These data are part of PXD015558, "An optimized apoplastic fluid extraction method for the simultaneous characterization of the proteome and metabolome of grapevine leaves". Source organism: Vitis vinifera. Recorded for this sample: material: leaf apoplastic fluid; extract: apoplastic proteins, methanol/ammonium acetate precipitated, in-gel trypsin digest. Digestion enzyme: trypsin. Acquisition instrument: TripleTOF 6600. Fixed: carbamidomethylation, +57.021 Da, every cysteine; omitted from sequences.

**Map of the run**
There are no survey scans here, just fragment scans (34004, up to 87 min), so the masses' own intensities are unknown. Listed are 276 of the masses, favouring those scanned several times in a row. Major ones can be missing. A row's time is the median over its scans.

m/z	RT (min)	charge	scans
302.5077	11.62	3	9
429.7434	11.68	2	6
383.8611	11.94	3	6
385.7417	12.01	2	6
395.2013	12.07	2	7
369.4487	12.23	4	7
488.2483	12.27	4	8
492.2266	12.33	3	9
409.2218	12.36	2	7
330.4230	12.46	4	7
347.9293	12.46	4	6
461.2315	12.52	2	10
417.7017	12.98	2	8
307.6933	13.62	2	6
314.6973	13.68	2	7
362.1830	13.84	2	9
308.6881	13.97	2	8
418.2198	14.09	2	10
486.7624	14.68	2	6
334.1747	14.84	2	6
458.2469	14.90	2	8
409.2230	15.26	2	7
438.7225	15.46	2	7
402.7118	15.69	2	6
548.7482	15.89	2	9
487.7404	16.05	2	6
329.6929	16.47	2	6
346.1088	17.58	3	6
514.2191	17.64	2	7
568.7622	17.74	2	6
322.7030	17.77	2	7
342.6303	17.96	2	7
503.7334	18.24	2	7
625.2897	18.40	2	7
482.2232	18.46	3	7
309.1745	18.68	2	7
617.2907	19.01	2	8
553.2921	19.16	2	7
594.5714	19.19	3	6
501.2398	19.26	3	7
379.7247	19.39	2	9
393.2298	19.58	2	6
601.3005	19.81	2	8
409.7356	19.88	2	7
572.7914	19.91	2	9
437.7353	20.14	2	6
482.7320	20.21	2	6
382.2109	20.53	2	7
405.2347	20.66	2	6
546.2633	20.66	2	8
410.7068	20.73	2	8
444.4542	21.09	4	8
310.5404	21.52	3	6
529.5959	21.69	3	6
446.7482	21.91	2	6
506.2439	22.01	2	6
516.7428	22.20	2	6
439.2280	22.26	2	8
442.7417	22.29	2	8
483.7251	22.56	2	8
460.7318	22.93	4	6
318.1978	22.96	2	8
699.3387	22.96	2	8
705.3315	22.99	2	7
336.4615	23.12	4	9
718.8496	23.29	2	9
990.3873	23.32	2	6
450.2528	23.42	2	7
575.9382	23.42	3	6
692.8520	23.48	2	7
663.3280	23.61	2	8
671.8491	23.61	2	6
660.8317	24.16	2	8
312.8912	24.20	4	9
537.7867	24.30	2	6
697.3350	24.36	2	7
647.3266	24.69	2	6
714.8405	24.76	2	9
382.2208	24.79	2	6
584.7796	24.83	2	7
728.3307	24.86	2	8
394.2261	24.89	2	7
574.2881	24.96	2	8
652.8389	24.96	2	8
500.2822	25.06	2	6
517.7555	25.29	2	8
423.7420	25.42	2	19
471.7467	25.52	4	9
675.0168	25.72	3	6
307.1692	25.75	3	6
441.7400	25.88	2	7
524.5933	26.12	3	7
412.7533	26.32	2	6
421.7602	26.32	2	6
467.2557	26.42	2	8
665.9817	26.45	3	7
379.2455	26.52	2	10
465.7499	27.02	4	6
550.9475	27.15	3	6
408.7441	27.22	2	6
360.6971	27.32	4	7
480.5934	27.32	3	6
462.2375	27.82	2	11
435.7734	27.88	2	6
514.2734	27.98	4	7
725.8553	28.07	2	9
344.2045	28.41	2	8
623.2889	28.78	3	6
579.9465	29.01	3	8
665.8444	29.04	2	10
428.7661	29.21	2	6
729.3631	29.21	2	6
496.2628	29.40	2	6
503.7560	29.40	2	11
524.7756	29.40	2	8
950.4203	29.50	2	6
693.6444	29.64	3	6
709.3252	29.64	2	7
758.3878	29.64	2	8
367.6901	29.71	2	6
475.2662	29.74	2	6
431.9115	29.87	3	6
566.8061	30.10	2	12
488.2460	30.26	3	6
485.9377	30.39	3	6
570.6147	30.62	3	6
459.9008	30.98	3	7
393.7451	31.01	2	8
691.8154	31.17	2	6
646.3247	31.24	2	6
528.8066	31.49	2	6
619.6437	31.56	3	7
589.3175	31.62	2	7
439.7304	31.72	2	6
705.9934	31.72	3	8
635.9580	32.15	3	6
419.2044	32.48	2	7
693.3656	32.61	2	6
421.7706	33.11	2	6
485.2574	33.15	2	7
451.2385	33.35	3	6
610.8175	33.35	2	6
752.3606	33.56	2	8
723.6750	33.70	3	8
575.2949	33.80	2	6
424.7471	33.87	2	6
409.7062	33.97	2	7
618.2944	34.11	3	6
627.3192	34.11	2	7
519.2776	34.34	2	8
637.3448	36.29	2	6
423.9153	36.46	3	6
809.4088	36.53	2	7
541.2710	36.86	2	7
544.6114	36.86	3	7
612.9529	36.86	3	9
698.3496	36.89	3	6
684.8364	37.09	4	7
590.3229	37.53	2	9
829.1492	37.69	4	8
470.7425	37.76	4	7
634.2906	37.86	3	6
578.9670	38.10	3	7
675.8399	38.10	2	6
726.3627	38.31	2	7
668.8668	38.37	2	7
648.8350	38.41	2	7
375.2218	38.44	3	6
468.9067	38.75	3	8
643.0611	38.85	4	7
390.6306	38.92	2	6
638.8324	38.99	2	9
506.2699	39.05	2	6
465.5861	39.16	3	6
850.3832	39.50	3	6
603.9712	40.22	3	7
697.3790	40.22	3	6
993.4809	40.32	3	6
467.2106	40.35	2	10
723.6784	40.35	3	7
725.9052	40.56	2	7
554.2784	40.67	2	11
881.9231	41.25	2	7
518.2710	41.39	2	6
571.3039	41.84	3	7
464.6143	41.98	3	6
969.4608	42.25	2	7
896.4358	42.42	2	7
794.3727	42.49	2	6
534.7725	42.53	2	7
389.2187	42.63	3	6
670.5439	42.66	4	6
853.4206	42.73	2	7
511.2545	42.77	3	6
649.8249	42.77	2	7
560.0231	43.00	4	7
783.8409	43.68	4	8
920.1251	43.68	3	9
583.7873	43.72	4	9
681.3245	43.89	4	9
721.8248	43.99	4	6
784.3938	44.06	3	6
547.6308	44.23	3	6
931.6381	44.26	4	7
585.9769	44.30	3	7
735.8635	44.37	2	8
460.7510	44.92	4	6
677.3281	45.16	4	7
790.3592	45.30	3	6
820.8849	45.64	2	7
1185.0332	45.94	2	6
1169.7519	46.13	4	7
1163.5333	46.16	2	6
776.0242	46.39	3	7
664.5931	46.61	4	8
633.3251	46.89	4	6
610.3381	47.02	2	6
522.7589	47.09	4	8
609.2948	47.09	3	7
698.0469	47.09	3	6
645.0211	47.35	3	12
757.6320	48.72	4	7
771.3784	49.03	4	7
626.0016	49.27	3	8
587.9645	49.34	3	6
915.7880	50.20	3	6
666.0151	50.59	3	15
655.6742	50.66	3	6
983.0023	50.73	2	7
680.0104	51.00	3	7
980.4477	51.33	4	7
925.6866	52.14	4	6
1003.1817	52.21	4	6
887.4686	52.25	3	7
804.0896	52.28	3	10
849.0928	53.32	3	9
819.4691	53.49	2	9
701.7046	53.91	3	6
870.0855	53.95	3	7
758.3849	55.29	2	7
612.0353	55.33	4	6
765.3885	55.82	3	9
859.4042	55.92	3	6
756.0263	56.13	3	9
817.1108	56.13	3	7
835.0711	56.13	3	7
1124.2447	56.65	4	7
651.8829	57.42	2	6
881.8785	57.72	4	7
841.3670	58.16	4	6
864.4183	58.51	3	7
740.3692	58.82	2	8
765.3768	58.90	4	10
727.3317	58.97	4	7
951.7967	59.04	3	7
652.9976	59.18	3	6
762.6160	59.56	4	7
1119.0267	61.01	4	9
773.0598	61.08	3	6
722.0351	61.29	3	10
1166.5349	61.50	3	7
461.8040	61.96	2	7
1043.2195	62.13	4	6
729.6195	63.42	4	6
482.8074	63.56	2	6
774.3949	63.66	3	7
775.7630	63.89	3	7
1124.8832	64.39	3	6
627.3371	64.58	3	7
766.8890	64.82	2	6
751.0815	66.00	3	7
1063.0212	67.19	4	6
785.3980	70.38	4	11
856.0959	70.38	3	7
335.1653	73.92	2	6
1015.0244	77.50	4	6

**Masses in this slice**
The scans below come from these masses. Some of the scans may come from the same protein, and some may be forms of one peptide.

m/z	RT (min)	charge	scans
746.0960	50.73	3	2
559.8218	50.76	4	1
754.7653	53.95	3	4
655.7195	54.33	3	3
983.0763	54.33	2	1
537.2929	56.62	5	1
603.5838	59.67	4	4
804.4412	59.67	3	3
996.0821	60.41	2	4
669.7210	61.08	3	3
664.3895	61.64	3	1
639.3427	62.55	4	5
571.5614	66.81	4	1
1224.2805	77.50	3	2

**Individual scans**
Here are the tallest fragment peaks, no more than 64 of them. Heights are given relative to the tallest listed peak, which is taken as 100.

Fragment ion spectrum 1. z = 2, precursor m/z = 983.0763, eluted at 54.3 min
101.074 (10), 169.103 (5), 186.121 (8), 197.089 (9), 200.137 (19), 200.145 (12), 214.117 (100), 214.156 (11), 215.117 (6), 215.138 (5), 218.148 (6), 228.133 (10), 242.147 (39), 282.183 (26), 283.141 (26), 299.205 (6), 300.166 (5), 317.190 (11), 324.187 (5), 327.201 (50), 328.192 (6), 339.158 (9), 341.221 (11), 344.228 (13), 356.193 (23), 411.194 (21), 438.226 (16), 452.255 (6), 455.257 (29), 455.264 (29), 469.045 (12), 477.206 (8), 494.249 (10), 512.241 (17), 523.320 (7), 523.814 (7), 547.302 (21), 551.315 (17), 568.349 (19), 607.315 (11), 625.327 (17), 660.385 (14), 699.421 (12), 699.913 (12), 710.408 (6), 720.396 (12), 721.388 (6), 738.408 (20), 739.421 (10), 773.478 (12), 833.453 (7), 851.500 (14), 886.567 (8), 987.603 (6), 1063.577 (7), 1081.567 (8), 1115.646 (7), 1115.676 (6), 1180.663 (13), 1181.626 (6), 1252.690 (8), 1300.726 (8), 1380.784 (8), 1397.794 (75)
Fragment matches: a2 = 186.12; b2-NH3 = 197.09; y2-H2O = 200.14; b2 = 214.12; int(IQ-CO) = 214.16; b2 isotope = 215.12; int(TL) = 215.14; y2 = 218.15; int(NI) = 228.13; int(IQ) = 242.15; int(PGQ) = 283.14; a3 = 299.21; b3 = 327.20; int(NIQ) = 356.19; int(PGQQ) = 411.19; b4-NH3 = 438.23; b4 = 455.26; int(PGQQT) = 512.24; y5 = 547.30; b5-NH3 = 551.32; b5 = 568.35; int(PGQQTL) = 625.33; y6 = 660.39; y13++ = 699.42; y13++ isotope = 699.91; y7 = 773.48; b8-NH3 = 833.45; y8 = 886.57; y9 = 987.60; y10 = 1115.68; y12 = 1300.73; y13-NH3 = 1380.78; y13 = 1397.79
Sequence: VNIQLPGQQTLLITEVAK [99%]
Protein: Beta-xylosidase/alpha-L-arabinofuranosidase 2 (Xyl2_1, A0A438HJJ1)

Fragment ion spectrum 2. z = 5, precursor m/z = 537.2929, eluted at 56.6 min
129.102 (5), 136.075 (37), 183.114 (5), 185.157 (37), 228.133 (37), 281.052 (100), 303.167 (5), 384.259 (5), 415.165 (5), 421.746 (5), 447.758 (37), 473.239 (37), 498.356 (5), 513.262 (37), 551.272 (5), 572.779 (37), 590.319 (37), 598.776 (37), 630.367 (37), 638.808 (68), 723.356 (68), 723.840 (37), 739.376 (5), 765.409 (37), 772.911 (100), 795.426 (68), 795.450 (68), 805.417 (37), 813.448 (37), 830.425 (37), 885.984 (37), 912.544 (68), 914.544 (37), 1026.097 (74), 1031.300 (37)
Fragment matches: b4 = 384.26; b10-H2O++ = 447.76; y8++ = 473.24; y13++ = 723.36; y14++ = 772.91; b9-H2O = 795.43; b9 = 813.45; y16++ = 885.98; b10 = 912.54; b21++ = 1026.10
Sequence: KIAAAADATVLIVGIDQSIEAEGRDR [90%]
Protein: Beta-xylosidase/alpha-L-arabinofuranosidase 2 (Xyl2_1, A0A438HJJ1)

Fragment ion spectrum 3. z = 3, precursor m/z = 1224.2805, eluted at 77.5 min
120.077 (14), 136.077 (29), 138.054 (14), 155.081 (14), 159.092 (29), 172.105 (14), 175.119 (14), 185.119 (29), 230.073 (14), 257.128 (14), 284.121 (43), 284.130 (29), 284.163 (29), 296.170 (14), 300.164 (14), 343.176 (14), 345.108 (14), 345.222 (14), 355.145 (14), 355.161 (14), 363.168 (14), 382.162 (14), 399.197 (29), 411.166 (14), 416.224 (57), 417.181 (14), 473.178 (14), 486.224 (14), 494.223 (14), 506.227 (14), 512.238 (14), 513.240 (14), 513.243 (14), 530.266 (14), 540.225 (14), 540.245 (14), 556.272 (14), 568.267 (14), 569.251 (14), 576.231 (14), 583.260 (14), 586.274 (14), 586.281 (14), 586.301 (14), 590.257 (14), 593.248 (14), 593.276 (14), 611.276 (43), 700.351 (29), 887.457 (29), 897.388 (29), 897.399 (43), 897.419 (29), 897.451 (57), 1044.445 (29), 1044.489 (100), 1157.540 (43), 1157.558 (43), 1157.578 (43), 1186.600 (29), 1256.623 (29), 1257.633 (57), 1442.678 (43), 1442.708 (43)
Fragment matches: imm(Y) = 136.08; int(PG) = 155.08; imm(W) = 159.09; y1 = 175.12; b2 = 230.07; y5-NH3++ = 257.13; int(PGE) = 284.12; int(WVG) = 343.18; b3 = 345.11; int(PGEA) = 355.16; y4-NH3 = 399.20; y4 = 416.22; y5-NH3 = 513.24; y5 = 530.27; b5-H2O = 568.27; b5-NH3 = 569.25; b5 = 586.28; b8 = 887.46; y8 = 897.42; y18-H2O++ = 897.45; y9 = 1044.49; y10 = 1157.58; b10 = 1186.60; y11 = 1256.62; b25++ = 1257.63; y13 = 1442.71
Sequence: NDDKITSILWVGYPGEAGGAAIADVIFGFYNPSGR [90%]
Protein: Beta-xylosidase/alpha-L-arabinofuranosidase 2 (Xyl2_1, A0A438HJJ1)

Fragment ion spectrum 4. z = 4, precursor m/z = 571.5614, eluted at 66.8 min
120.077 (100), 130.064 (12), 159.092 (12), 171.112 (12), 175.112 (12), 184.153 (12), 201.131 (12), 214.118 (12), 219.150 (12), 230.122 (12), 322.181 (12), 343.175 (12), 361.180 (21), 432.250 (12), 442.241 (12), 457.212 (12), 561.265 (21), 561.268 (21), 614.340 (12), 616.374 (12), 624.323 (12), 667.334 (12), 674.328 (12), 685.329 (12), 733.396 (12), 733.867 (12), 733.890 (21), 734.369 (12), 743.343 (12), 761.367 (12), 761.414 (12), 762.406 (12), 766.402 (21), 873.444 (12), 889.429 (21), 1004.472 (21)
Fragment matches: y1 = 175.11; int(AAA) = 214.12; y3-H2O = 343.18; y3 = 361.18; y5 = 561.27; b8-H2O = 667.33; y6 = 674.33; b8 = 685.33; y7-H2O = 743.34; y7 = 761.37; b9-H2O = 766.40; y8 = 889.43; y9 = 1004.47
Sequence: IAAAADATVLIVGIDQSIEAEGR [90%]
Protein: Beta-xylosidase/alpha-L-arabinofuranosidase 2 (Xyl2_1, A0A438HJJ1)

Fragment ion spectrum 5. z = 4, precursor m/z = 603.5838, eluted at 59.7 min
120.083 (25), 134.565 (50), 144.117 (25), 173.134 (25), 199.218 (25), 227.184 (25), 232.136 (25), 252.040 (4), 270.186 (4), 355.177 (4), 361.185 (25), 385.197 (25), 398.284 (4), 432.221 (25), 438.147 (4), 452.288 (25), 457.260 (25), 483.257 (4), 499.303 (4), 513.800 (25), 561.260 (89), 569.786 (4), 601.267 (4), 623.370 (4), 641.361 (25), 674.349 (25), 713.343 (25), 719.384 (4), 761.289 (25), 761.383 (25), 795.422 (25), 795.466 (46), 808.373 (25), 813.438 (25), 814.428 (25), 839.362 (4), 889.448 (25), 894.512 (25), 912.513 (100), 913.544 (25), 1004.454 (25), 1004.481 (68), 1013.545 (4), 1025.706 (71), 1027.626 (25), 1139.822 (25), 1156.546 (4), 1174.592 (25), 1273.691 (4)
Relative to scan 4, this peptide measures about 128.09 Da heavier. Shared peaks include that scan's y3, y5, y7, y8 and y9.
Fragment matches: y2 = 232.14; int(IVG) = 270.19; y3 = 361.19; y4 = 432.22; y5 = 561.26; b7-H2O = 623.37; b7 = 641.36; y6 = 674.35; y7 = 761.38; b9-H2O = 795.42; b9 = 813.44; b9 isotope = 814.43; y8 = 889.45; b10-H2O = 894.51; b10 = 912.51; y9 = 1004.45; y11-H2O = 1156.55; y11 = 1174.59
Sequence: KIAAAADATVLIVGIDQSIEAEGR [99%]
Protein: Beta-xylosidase/alpha-L-arabinofuranosidase 2 (Xyl2_1, A0A438HJJ1)

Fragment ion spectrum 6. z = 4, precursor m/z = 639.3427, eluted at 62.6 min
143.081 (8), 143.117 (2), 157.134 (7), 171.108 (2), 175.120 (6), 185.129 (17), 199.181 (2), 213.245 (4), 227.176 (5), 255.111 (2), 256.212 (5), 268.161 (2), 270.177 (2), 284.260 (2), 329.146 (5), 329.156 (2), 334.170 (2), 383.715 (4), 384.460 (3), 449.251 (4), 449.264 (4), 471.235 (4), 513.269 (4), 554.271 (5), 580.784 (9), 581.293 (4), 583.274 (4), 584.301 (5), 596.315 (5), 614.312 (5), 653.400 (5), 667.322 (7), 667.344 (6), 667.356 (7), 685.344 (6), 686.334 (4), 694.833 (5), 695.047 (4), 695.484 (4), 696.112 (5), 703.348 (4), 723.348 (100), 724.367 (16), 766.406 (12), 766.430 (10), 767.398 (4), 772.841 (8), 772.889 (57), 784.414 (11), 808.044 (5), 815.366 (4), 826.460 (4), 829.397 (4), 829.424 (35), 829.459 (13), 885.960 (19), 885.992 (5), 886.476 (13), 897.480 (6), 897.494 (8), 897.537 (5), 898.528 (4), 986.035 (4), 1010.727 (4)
Fragment matches: int(AA) = 143.08; int(GI-CO) = 143.12; a2 = 157.13; int(GI) = 171.11; y1 = 175.12; b2 = 185.13; int(LI-CO) = 199.18; int(LI) = 227.18; int(IVG) = 270.18; int(AAAD) = 329.15; int(GRD) = 329.16; b6 = 513.27; y10++ = 580.78; y10++ isotope = 581.29; b7 = 584.30; y5-H2O = 614.31; b8-H2O = 667.34; b8 = 685.34; y6-NH3 = 686.33; y12++ = 694.83; y6 = 703.35; y13++ = 723.35; b9-H2O = 766.41; b9-H2O isotope = 767.40; y14++ = 772.89; b9 = 784.41; y7-NH3 = 815.37; y15++ = 829.42; y16++ = 885.96; y16++ isotope = 886.48; b10 = 897.49; y18++ = 986.04
Sequence: IAAAADATVLIVGIDQSIEAEGRDR [99%]
Protein: Beta-xylosidase/alpha-L-arabinofuranosidase 2 (Xyl2_1, A0A438HJJ1)

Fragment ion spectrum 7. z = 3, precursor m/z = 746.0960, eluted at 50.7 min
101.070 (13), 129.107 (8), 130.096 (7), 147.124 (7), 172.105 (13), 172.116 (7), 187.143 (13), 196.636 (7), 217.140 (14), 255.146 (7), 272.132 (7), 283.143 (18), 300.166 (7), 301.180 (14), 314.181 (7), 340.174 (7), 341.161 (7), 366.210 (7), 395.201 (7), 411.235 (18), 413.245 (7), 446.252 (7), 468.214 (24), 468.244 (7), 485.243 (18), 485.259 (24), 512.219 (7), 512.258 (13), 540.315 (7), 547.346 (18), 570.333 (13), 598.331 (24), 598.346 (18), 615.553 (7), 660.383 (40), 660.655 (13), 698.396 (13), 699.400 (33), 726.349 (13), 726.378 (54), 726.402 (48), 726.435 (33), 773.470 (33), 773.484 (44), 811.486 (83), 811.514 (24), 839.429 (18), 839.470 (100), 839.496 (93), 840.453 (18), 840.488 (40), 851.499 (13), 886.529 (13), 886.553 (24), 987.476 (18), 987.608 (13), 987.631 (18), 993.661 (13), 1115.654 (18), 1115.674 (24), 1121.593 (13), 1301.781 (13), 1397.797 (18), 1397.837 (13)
Compared with scan 1, this peptide measures about 271.13 Da heavier. The peaks in common include that scan's y6, y7, y8, y9, y10 and y13. Moved by the same mass: that scan's b2 to 485.24 (b4 here), b3 to 598.33 (b5 here), b4 to 726.38 (b6 here), b5 to 839.47 (b7 here).
Fragment matches: imm(Q) = 101.07; b2 = 272.13; int(PGQ) = 283.14; b7-H2O++ = 411.24; y4 = 446.25; b4-NH3 = 468.21; b4 = 485.24; a5 = 570.33; b5 = 598.33; y6 = 660.38; a6 = 698.40; y13++ = 699.40; b6 = 726.38; y7 = 773.48; y15-NH3++ = 811.49; b7 = 839.47; y8 = 886.55; y9 = 987.61; y10 = 1115.67; b10 = 1121.59; y13 = 1397.80
Sequence: DRVNIQLPGQQTLLITEVAK [99%]
Protein: Beta-xylosidase/alpha-L-arabinofuranosidase 2 (Xyl2_1, A0A438HJJ1)

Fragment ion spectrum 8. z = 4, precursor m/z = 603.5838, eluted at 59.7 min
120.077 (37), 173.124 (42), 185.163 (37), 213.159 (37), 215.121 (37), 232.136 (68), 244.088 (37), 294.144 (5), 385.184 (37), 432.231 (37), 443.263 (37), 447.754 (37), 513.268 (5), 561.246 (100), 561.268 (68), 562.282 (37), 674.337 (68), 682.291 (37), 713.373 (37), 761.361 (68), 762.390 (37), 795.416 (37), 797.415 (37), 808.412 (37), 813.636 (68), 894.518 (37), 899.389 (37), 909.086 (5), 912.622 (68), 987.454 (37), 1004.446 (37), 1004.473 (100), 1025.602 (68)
Same precursor as scan 5 and at about the same time. The peaks in common include that scan's y2, y4, y5, y6 and y9.
Fragment matches: int(VL-CO) = 185.16; int(VL) = 213.16; y2-NH3 = 215.12; y2 = 232.14; y4 = 432.23; b10-H2O++ = 447.75; y5 = 561.27; y6 = 674.34; y7 = 761.36; b9-H2O = 795.42; b10-H2O = 894.52; y9-NH3 = 987.45; y9 = 1004.47; b11 = 1025.60
Sequence: KIAAAADATVLIVGIDQSIEAEGR [90%]
Protein: Beta-xylosidase/alpha-L-arabinofuranosidase 2 (Xyl2_1, A0A438HJJ1)

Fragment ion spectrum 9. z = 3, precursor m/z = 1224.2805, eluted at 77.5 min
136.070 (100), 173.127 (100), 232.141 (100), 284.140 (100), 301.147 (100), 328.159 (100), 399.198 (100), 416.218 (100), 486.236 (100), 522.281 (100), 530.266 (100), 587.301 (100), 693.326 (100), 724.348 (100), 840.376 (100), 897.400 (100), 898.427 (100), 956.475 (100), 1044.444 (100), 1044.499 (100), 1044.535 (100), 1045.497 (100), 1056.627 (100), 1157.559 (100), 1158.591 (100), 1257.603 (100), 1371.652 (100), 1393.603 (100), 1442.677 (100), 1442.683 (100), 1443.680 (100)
The same precursor as scan 3 and at about the same time. Shared peaks include that scan's y4, y5, y8, y9, y10 and y13.
Fragment matches: y2 = 232.14; y3-H2O = 301.15; y4-NH3 = 399.20; y4 = 416.22; y5 = 530.27; y6 = 693.33; y7 = 840.38; y8 = 897.40; y9 = 1044.50; y9 isotope = 1045.50; y10 = 1157.56; b25++ = 1257.60; y12 = 1371.65; y13 = 1442.68; y13 isotope = 1443.68
Sequence: NDDKITSILWVGYPGEAGGAAIADVIFGFYNPSGR [90%]
Protein: Beta-xylosidase/alpha-L-arabinofuranosidase 2 (Xyl2_1, A0A438HJJ1)

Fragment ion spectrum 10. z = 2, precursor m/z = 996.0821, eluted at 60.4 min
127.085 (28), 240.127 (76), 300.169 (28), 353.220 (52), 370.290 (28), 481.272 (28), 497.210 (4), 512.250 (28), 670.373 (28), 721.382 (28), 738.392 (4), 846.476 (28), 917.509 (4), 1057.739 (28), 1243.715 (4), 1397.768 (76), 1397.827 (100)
Fragment matches: b2 = 240.13; b3 = 353.22; b4 = 481.27; int(PGQQT) = 512.25; y11 = 1243.72; y13 = 1397.83
Sequence: [Delta:H(2)C(2)]-VNIQLPGQQTLLITEVAK [40%]
Protein: Beta-xylosidase/alpha-L-arabinofuranosidase 2 (Xyl2_1, A0A438HJJ1), if the peptide is right

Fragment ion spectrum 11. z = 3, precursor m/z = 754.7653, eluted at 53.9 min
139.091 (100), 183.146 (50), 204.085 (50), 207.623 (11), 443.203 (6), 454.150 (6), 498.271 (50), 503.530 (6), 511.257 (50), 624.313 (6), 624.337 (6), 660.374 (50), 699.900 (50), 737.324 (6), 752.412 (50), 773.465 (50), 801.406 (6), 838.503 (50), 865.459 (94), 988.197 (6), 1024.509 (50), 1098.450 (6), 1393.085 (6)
Fragment matches: b4 = 511.26; b5 = 624.34; y6 = 660.37; b6 = 752.41; y7 = 773.47; b7 = 865.46
Sequence: [Delta:H(2)C(2)]-DRVNIQLPGQQTLLITEVAK [35%]
Protein: Beta-xylosidase/alpha-L-arabinofuranosidase 2 (Xyl2_1, A0A438HJJ1), if the peptide is right

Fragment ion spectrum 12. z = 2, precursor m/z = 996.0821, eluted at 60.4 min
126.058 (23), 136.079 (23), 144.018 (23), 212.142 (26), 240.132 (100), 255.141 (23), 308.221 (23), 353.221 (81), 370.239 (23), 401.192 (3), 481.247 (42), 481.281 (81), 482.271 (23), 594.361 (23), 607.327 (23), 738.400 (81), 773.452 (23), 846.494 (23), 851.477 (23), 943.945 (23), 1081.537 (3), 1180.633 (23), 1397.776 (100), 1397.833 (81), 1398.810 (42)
Fragment matches: a2 = 212.14; b2 = 240.13; b3 = 353.22; b4 = 481.28; b5 = 594.36; y7 = 773.45; y13 = 1397.78
Sequence: [Delta:H(2)C(2)]-VNIQLPGQQTLLITEVAK [40%]
Protein: Beta-xylosidase/alpha-L-arabinofuranosidase 2 (Xyl2_1, A0A438HJJ1), if the peptide is right

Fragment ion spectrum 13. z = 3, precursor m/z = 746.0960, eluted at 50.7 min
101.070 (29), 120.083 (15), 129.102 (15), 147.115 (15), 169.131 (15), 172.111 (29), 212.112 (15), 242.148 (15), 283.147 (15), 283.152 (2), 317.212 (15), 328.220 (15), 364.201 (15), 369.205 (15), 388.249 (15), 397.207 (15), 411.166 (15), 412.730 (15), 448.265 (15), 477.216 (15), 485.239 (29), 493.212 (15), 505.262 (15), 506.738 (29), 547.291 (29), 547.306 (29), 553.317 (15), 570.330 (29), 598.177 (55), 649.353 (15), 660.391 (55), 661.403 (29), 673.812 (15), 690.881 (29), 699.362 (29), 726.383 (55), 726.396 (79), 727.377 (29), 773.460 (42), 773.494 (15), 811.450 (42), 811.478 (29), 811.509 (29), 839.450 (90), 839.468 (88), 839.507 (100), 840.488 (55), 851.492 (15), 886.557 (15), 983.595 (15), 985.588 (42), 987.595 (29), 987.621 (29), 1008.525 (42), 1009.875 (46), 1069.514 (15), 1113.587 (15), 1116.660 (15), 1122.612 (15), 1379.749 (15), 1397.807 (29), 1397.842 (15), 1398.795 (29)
The same precursor as scan 7 and at about the same time. Shared peaks include scan 7's b4, b6, b7, y6, y8, y9 and y13.
Fragment matches: imm(Q) = 101.07; y1-H2O = 129.10; y1 = 147.12; y3 = 317.21; int(TLL) = 328.22; b4 = 485.24; y5 = 547.31; y6 = 660.39; y6 isotope = 661.40; y13-NH3++ = 690.88; b6 = 726.38; b6 isotope = 727.38; y7 = 773.46; y15-NH3++ = 811.45; a7 = 811.48; b7 = 839.47; y8 = 886.56; y9 = 987.62; y13-H2O = 1379.75; y13 = 1397.81; y13 isotope = 1398.80
Sequence: DRVNIQLPGQQTLLITEVAK [99%]
Protein: Beta-xylosidase/alpha-L-arabinofuranosidase 2 (Xyl2_1, A0A438HJJ1)

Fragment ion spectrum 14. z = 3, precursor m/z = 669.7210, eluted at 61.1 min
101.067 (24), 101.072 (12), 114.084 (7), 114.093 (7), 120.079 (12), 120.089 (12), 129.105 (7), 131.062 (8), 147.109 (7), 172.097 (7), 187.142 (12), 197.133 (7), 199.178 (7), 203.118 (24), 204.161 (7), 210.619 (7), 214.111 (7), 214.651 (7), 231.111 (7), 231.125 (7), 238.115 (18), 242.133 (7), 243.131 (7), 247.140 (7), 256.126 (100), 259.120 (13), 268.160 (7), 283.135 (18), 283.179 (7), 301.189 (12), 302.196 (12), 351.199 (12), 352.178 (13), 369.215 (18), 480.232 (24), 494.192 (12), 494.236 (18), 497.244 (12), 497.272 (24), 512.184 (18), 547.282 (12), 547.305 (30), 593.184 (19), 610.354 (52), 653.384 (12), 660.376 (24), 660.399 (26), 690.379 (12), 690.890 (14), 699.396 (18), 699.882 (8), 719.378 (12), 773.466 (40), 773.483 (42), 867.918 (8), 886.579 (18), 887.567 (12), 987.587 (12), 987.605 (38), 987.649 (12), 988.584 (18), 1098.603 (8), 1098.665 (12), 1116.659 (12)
Compared with scan 1, this peptide measures about 42.00 Da heavier. Recurring here: scan 1's y5, y6, y7, y8 and y9. Moved by the same mass: that scan's b2 to 256.13, b4 to 497.27, b5 to 610.35.
Fragment matches: y2-NH3++ = 101.07; imm(Q) = 101.07; a1 = 114.09; y1-H2O = 129.11; y1 = 147.11; b2-H2O = 238.12; b2 = 256.13; int(LPG) = 268.16; int(PGQ) = 283.14; b3-H2O = 351.20; b3-NH3 = 352.18; b3 = 369.22; b4-NH3 = 480.23; b4 = 497.27; y5 = 547.31; b5 = 610.35; y6 = 660.40; b6-NH3 = 690.38; y13-NH3++ = 690.89; y13++ = 699.40; y7 = 773.48; y8 = 886.58; y8 isotope = 887.57; y9 = 987.61; y10-NH3 = 1098.67
Sequence: [Acetyl]-VNIQLPGQQTLLITEVAK [85%]
Protein: Beta-xylosidase/alpha-L-arabinofuranosidase 2 (Xyl2_1, A0A438HJJ1)

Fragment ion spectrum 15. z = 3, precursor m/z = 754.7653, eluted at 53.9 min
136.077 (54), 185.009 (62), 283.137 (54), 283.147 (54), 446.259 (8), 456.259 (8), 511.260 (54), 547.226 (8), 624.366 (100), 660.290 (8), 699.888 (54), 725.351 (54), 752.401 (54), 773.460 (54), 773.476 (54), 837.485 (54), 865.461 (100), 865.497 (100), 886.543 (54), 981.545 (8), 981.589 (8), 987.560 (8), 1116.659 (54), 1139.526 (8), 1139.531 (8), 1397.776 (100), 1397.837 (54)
Fragment matches: int(PGQ) = 283.14; y4 = 446.26; b4 = 511.26; b5 = 624.37; b6 = 752.40; y7 = 773.48; a7 = 837.49; b7 = 865.50; y8 = 886.54; y13 = 1397.78
Sequence: [Delta:H(2)C(2)]-DRVNIQLPGQQTLLITEVAK [35%]
Protein: Beta-xylosidase/alpha-L-arabinofuranosidase 2 (Xyl2_1, A0A438HJJ1), if the peptide is right

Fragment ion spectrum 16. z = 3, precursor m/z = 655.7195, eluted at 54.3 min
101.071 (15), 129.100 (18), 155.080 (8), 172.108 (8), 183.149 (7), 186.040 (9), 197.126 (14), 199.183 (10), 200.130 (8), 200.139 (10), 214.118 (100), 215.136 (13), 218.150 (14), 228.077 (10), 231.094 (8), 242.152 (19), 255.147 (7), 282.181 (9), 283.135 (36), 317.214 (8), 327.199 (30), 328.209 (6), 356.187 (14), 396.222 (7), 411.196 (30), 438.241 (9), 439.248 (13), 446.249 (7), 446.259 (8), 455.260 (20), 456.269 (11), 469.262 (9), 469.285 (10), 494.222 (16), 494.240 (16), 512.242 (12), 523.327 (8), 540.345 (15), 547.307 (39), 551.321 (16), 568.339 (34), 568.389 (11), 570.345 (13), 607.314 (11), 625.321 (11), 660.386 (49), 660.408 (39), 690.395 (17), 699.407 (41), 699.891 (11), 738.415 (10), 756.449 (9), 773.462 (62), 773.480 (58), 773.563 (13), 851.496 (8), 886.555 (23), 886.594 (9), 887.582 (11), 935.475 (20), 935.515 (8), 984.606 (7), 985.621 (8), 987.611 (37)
Same neutral mass as scan 1, in a different charge state and at about the same time. The peaks in common include that scan's b5, y2, y5, y6, y7, y8, y9 and y13++.
Fragment matches: imm(Q) = 101.07; y1-H2O = 129.10; int(PG) = 155.08; int(TL-H2O) = 197.13; y2-H2O = 200.14; b2 = 214.12; int(TL) = 215.14; y2 = 218.15; int(TE) = 231.09; int(IQ) = 242.15; int(PGQ) = 283.14; y3 = 317.21; b3 = 327.20; int(NIQ) = 356.19; int(QLPG) = 396.22; int(PGQQ) = 411.20; b4-NH3 = 438.24; y4 = 446.26; b4 = 455.26; b4 isotope = 456.27; int(PGQQT) = 512.24; a5 = 540.35; y5 = 547.31; b5-NH3 = 551.32; b5 = 568.34; int(PGQQTL) = 625.32; y6 = 660.39; y13-H2O++ = 690.40; y13++ = 699.41; y7-NH3 = 756.45; y7 = 773.48; y8 = 886.56; y9 = 987.61
Sequence: VNIQLPGQQTLLITEVAK [99%]
Protein: Beta-xylosidase/alpha-L-arabinofuranosidase 2 (Xyl2_1, A0A438HJJ1)

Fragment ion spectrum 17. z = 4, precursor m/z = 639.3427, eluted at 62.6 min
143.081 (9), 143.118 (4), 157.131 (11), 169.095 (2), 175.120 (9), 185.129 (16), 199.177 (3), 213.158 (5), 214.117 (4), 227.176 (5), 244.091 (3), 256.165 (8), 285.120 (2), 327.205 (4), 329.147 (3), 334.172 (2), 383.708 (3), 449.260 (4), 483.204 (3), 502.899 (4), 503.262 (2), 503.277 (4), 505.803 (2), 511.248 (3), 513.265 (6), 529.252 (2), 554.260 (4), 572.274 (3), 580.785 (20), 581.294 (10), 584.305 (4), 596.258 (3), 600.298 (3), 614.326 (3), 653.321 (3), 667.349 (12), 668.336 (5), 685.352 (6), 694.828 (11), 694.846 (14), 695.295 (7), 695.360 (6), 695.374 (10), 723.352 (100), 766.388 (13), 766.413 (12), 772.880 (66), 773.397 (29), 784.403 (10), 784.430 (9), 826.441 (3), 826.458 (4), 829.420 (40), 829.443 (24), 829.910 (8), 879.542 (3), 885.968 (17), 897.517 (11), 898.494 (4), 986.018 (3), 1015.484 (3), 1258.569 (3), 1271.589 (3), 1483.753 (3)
The same precursor as scan 6 and at about the same time. Shared peaks include that scan's y1, y10++, y12++, y13++, y14++, y15++, y16++ and y18++.
Fragment matches: int(AA) = 143.08; a2 = 157.13; y1 = 175.12; b2 = 185.13; int(LI-CO) = 199.18; int(VL) = 213.16; int(AAA) = 214.12; int(LI) = 227.18; int(DQ) = 244.09; b3 = 256.17; b4 = 327.21; int(AAAD) = 329.15; y4 = 503.26; b6 = 513.27; y10-NH3++ = 572.27; y10++ = 580.79; y10++ isotope = 581.29; b7 = 584.31; b8-H2O = 667.35; b8 = 685.35; y12++ = 694.85; y12++ isotope = 695.36; y13++ = 723.35; b9-H2O = 766.41; y14++ = 772.88; b9 = 784.43; y15++ = 829.42; y15++ isotope = 829.91; y16++ = 885.97; b10 = 897.52; y18++ = 986.02; y9-NH3 = 1015.48; y11-NH3 = 1258.57
Sequence: IAAAADATVLIVGIDQSIEAEGRDR [99%]
Protein: Beta-xylosidase/alpha-L-arabinofuranosidase 2 (Xyl2_1, A0A438HJJ1)

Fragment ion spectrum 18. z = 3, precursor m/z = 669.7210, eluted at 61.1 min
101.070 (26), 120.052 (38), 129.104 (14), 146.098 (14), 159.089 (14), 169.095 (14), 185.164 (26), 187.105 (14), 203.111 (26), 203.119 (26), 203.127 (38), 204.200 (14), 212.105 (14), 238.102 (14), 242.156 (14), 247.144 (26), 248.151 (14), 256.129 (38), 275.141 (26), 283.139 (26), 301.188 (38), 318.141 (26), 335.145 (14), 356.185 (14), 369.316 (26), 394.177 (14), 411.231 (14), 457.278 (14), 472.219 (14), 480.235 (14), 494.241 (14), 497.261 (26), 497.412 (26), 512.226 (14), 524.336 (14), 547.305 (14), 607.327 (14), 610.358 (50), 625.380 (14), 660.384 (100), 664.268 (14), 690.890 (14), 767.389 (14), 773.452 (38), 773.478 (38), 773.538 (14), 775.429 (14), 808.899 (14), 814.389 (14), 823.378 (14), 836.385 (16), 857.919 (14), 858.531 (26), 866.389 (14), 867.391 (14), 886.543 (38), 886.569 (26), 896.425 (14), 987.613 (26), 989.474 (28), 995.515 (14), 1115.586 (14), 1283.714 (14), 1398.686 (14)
Fragment matches: imm(Q) = 101.07; y1-H2O = 129.10; b2 = 256.13; int(PGQ) = 283.14; b4-NH3 = 480.24; b4 = 497.26; y5 = 547.31; b5 = 610.36; y6 = 660.38; y13-NH3++ = 690.89; y7 = 773.48; y8 = 886.57; y9 = 987.61; y12-NH3 = 1283.71
Sequence: [Acetyl]-VNIQLPGQQTLLITEVAK [35%]
Protein: Beta-xylosidase/alpha-L-arabinofuranosidase 2 (Xyl2_1, A0A438HJJ1), if the peptide is right

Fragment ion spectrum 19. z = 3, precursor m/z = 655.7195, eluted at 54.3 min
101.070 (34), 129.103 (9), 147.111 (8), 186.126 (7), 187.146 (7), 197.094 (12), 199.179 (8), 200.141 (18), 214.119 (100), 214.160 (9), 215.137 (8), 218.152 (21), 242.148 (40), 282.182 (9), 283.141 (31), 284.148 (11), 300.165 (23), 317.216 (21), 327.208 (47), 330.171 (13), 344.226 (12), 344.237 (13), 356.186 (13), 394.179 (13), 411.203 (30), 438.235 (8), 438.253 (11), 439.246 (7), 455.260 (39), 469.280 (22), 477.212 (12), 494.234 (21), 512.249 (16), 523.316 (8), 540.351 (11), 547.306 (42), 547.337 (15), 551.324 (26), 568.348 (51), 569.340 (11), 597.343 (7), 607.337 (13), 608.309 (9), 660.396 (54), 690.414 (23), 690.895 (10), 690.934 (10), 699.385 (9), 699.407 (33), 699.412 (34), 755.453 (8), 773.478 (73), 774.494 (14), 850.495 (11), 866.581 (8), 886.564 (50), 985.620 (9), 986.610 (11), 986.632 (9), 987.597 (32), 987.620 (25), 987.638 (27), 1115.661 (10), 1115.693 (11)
The same precursor as scan 16 and at about the same time. Shared peaks include scan 16's y2, y3, y5, y6, y7, y8, y9 and y13++.
Fragment matches: imm(Q) = 101.07; y1-H2O = 129.10; y1 = 147.11; a2 = 186.13; int(TL-CO) = 187.15; b2-NH3 = 197.09; y2-H2O = 200.14; b2 = 214.12; int(IQ-CO) = 214.16; int(TL) = 215.14; y2 = 218.15; int(IQ) = 242.15; int(PGQ) = 283.14; int(PGQ) isotope = 284.15; y3 = 317.22; b3 = 327.21; int(TEV) = 330.17; int(PGQQ) = 411.20; b4-NH3 = 438.24; b4 = 455.26; int(NIQL) = 469.28; int(PGQQT) = 512.25; a5 = 540.35; y5 = 547.31; b5-NH3 = 551.32; b5 = 568.35; y6 = 660.40; y13-H2O++ = 690.41; y13-NH3++ = 690.90; y13++ = 699.41; y7-H2O = 755.45; y7 = 773.48; y7 isotope = 774.49; b8 = 850.50; y8 = 886.56; y9 = 987.62; y10 = 1115.66
Sequence: VNIQLPGQQTLLITEVAK [99%]
Protein: Beta-xylosidase/alpha-L-arabinofuranosidase 2 (Xyl2_1, A0A438HJJ1)

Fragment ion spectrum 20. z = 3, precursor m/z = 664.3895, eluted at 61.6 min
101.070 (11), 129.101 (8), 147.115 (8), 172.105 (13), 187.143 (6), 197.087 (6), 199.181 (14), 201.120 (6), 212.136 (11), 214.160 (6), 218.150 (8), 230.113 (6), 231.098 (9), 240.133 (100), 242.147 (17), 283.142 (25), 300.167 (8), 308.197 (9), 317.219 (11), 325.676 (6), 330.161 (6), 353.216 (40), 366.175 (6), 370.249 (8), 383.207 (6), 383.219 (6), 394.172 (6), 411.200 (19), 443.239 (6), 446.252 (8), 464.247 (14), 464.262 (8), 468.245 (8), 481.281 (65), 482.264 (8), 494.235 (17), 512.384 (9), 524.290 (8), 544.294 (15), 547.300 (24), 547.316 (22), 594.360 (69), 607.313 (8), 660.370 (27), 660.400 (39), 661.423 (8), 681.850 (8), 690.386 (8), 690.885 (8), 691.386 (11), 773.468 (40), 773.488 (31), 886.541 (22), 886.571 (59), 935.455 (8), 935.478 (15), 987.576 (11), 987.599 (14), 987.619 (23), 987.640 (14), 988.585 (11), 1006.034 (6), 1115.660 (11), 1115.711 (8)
Relative to scan 1, this peptide measures about 26.01 Da heavier. Shared peaks include that scan's y2, y6, y7, y8, y9 and y10. Moved by the same mass: that scan's b2 to 240.13, b3 to 353.22, b4 to 481.28, b5 to 594.36.
Fragment matches: imm(Q) = 101.07; y1-H2O = 129.10; y1 = 147.12; y2-NH3 = 201.12; a2 = 212.14; y2 = 218.15; int(QT) = 230.11; int(TE) = 231.10; b2 = 240.13; int(IQ) = 242.15; int(PGQ) = 283.14; y3 = 317.22; int(TEV) = 330.16; b3 = 353.22; int(PGQQ) = 411.20; y4 = 446.25; b4-NH3 = 464.25; b4 = 481.28; y5 = 547.32; b5 = 594.36; y6 = 660.40; y13-H2O++ = 690.39; y13-NH3++ = 690.89; y13-NH3++ isotope = 691.39; y7 = 773.47; y8 = 886.57; y9 = 987.60; y10 = 1115.66
Sequence: [Delta:H(2)C(2)]-VNIQLPGQQTLLITEVAK [90%]
Protein: Beta-xylosidase/alpha-L-arabinofuranosidase 2 (Xyl2_1, A0A438HJJ1)

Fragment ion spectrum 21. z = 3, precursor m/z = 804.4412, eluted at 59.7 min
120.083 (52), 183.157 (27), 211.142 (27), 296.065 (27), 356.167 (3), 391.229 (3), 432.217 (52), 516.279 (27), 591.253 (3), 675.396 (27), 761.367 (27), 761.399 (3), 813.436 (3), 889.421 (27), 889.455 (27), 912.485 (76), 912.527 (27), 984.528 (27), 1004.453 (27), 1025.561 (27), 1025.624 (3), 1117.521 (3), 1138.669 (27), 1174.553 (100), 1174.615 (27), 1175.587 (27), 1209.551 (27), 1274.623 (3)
The same neutral mass as scan 5, in a different charge state and at about the same time. The peaks in common include that scan's b9, y4, y7 and y9.
Fragment matches: y4 = 432.22; y7 = 761.37; b9 = 813.44; y8 = 889.42; b10 = 912.49; y9 = 1004.45; y10 = 1117.52; b12 = 1138.67; y11 = 1174.55
Sequence: KIAAAADATVLIVGIDQSIEAEGR [90%]
Protein: Beta-xylosidase/alpha-L-arabinofuranosidase 2 (Xyl2_1, A0A438HJJ1)

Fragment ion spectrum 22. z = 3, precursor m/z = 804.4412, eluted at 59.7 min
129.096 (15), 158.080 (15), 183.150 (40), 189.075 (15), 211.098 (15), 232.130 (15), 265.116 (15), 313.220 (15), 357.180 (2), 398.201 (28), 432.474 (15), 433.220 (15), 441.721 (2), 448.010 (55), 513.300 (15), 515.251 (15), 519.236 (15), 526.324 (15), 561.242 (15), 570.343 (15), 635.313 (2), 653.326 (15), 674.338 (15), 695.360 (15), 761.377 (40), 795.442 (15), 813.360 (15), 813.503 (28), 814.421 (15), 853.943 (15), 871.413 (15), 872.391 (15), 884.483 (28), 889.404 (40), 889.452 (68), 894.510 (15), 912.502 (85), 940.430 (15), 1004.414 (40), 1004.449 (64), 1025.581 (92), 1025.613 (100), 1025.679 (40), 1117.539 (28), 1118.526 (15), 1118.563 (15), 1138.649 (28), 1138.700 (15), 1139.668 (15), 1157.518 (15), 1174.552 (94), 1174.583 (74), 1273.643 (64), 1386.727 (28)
The same precursor as scan 21 and at about the same time. Shared peaks include scan 21's b10, y7, y9 and y10.
Fragment matches: y2 = 232.13; b3 = 313.22; int(IDQ) = 357.18; b11++ = 513.30; b6 = 526.32; y5 = 561.24; y6 = 674.34; b8-NH3 = 695.36; y7 = 761.38; b9-H2O = 795.44; y8-H2O = 871.41; y8-NH3 = 872.39; y8 = 889.45; b10-H2O = 894.51; b10 = 912.50; y9 = 1004.45; b11 = 1025.61; y10 = 1117.54; y10 isotope = 1118.53; b12 = 1138.70; y11-NH3 = 1157.52; y11 = 1174.58; y12 = 1273.64; y13 = 1386.73
Sequence: KIAAAADATVLIVGIDQSIEAEGR [99%]
Protein: Beta-xylosidase/alpha-L-arabinofuranosidase 2 (Xyl2_1, A0A438HJJ1)

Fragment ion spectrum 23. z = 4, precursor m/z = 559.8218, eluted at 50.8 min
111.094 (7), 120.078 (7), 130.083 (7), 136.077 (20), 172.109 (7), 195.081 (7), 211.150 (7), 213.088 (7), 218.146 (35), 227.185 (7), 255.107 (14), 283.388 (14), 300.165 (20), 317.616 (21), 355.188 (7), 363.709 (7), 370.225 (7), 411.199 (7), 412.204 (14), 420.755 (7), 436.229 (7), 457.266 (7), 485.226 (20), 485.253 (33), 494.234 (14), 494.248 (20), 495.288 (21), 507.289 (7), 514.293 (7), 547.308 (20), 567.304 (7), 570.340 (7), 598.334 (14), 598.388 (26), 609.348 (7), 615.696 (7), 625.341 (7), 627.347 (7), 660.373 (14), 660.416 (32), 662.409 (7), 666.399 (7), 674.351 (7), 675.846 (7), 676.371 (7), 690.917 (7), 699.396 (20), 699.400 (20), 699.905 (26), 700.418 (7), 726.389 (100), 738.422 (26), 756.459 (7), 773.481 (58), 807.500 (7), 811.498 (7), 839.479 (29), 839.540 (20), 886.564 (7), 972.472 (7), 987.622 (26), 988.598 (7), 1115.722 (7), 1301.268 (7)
Same neutral mass as scan 7, in a different charge state and at about the same time. The peaks in common include that scan's b5, b6, b7, y6, y7, y8, y9 and y13++.
Fragment matches: y1-NH3 = 130.08; y2 = 218.15; b2-NH3 = 255.11; b6-NH3++ = 355.19; b6++ = 363.71; int(RVN) = 370.23; int(PGQQ) = 411.20; int(LITE) = 457.27; b4 = 485.25; y5 = 547.31; a5 = 570.34; b5 = 598.33; b11++ = 625.34; y6 = 660.37; b12++ = 675.85; y13-NH3++ = 690.92; y13++ = 699.40; y13++ isotope = 699.91; y13++ 2nd isotope = 700.42; b6 = 726.39; y7-NH3 = 756.46; y7 = 773.48; b7 = 839.48; y8 = 886.56; y9 = 987.62
Sequence: DRVNIQLPGQQTLLITEVAK [99%]
Protein: Beta-xylosidase/alpha-L-arabinofuranosidase 2 (Xyl2_1, A0A438HJJ1)

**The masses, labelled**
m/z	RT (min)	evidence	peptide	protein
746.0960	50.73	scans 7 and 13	DRVNIQLPGQQTLLITEVAK	Beta-xylosidase/alpha-L-arabinofuranosidase 2 (A0A438HJJ1)
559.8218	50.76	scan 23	DRVNIQLPGQQTLLITEVAK	Beta-xylosidase/alpha-L-arabinofuranosidase 2 (A0A438HJJ1)
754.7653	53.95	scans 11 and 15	[Delta:H(2)C(2)]-DRVNIQLPGQQTLLITEVAK (only a guess)	Beta-xylosidase/alpha-L-arabinofuranosidase 2 (A0A438HJJ1), if the peptide is right
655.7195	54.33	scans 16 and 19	VNIQLPGQQTLLITEVAK	Beta-xylosidase/alpha-L-arabinofuranosidase 2 (A0A438HJJ1)
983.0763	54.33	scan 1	VNIQLPGQQTLLITEVAK	Beta-xylosidase/alpha-L-arabinofuranosidase 2 (A0A438HJJ1)
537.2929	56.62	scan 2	KIAAAADATVLIVGIDQSIEAEGRDR	Beta-xylosidase/alpha-L-arabinofuranosidase 2 (A0A438HJJ1)
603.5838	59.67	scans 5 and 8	KIAAAADATVLIVGIDQSIEAEGR	Beta-xylosidase/alpha-L-arabinofuranosidase 2 (A0A438HJJ1)
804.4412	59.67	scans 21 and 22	KIAAAADATVLIVGIDQSIEAEGR	Beta-xylosidase/alpha-L-arabinofuranosidase 2 (A0A438HJJ1)
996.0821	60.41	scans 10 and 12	[Delta:H(2)C(2)]-VNIQLPGQQTLLITEVAK (only a guess)	Beta-xylosidase/alpha-L-arabinofuranosidase 2 (A0A438HJJ1), if the peptide is right
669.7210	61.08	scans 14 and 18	[Acetyl]-VNIQLPGQQTLLITEVAK	Beta-xylosidase/alpha-L-arabinofuranosidase 2 (A0A438HJJ1)
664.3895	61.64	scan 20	[Delta:H(2)C(2)]-VNIQLPGQQTLLITEVAK	Beta-xylosidase/alpha-L-arabinofuranosidase 2 (A0A438HJJ1)
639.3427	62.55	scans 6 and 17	IAAAADATVLIVGIDQSIEAEGRDR	Beta-xylosidase/alpha-L-arabinofuranosidase 2 (A0A438HJJ1)
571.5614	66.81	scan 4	IAAAADATVLIVGIDQSIEAEGR	Beta-xylosidase/alpha-L-arabinofuranosidase 2 (A0A438HJJ1)
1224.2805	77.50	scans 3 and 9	NDDKITSILWVGYPGEAGGAAIADVIFGFYNPSGR	Beta-xylosidase/alpha-L-arabinofuranosidase 2 (A0A438HJJ1)

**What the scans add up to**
- Scans 1, 2, 3, 4, 5, 6, 7, 8, 9, 13, 14, 16, 17, 19, 20, 21, 22 and 23: 7 peptides of Beta-xylosidase/alpha-L-arabinofuranosidase 2 (Xyl2_1, A0A438HJJ1). These scans cover residues 487-530 and 553-587 of its 774 residues. Scans 10, 11, 12, 15 and 18 may belong here too.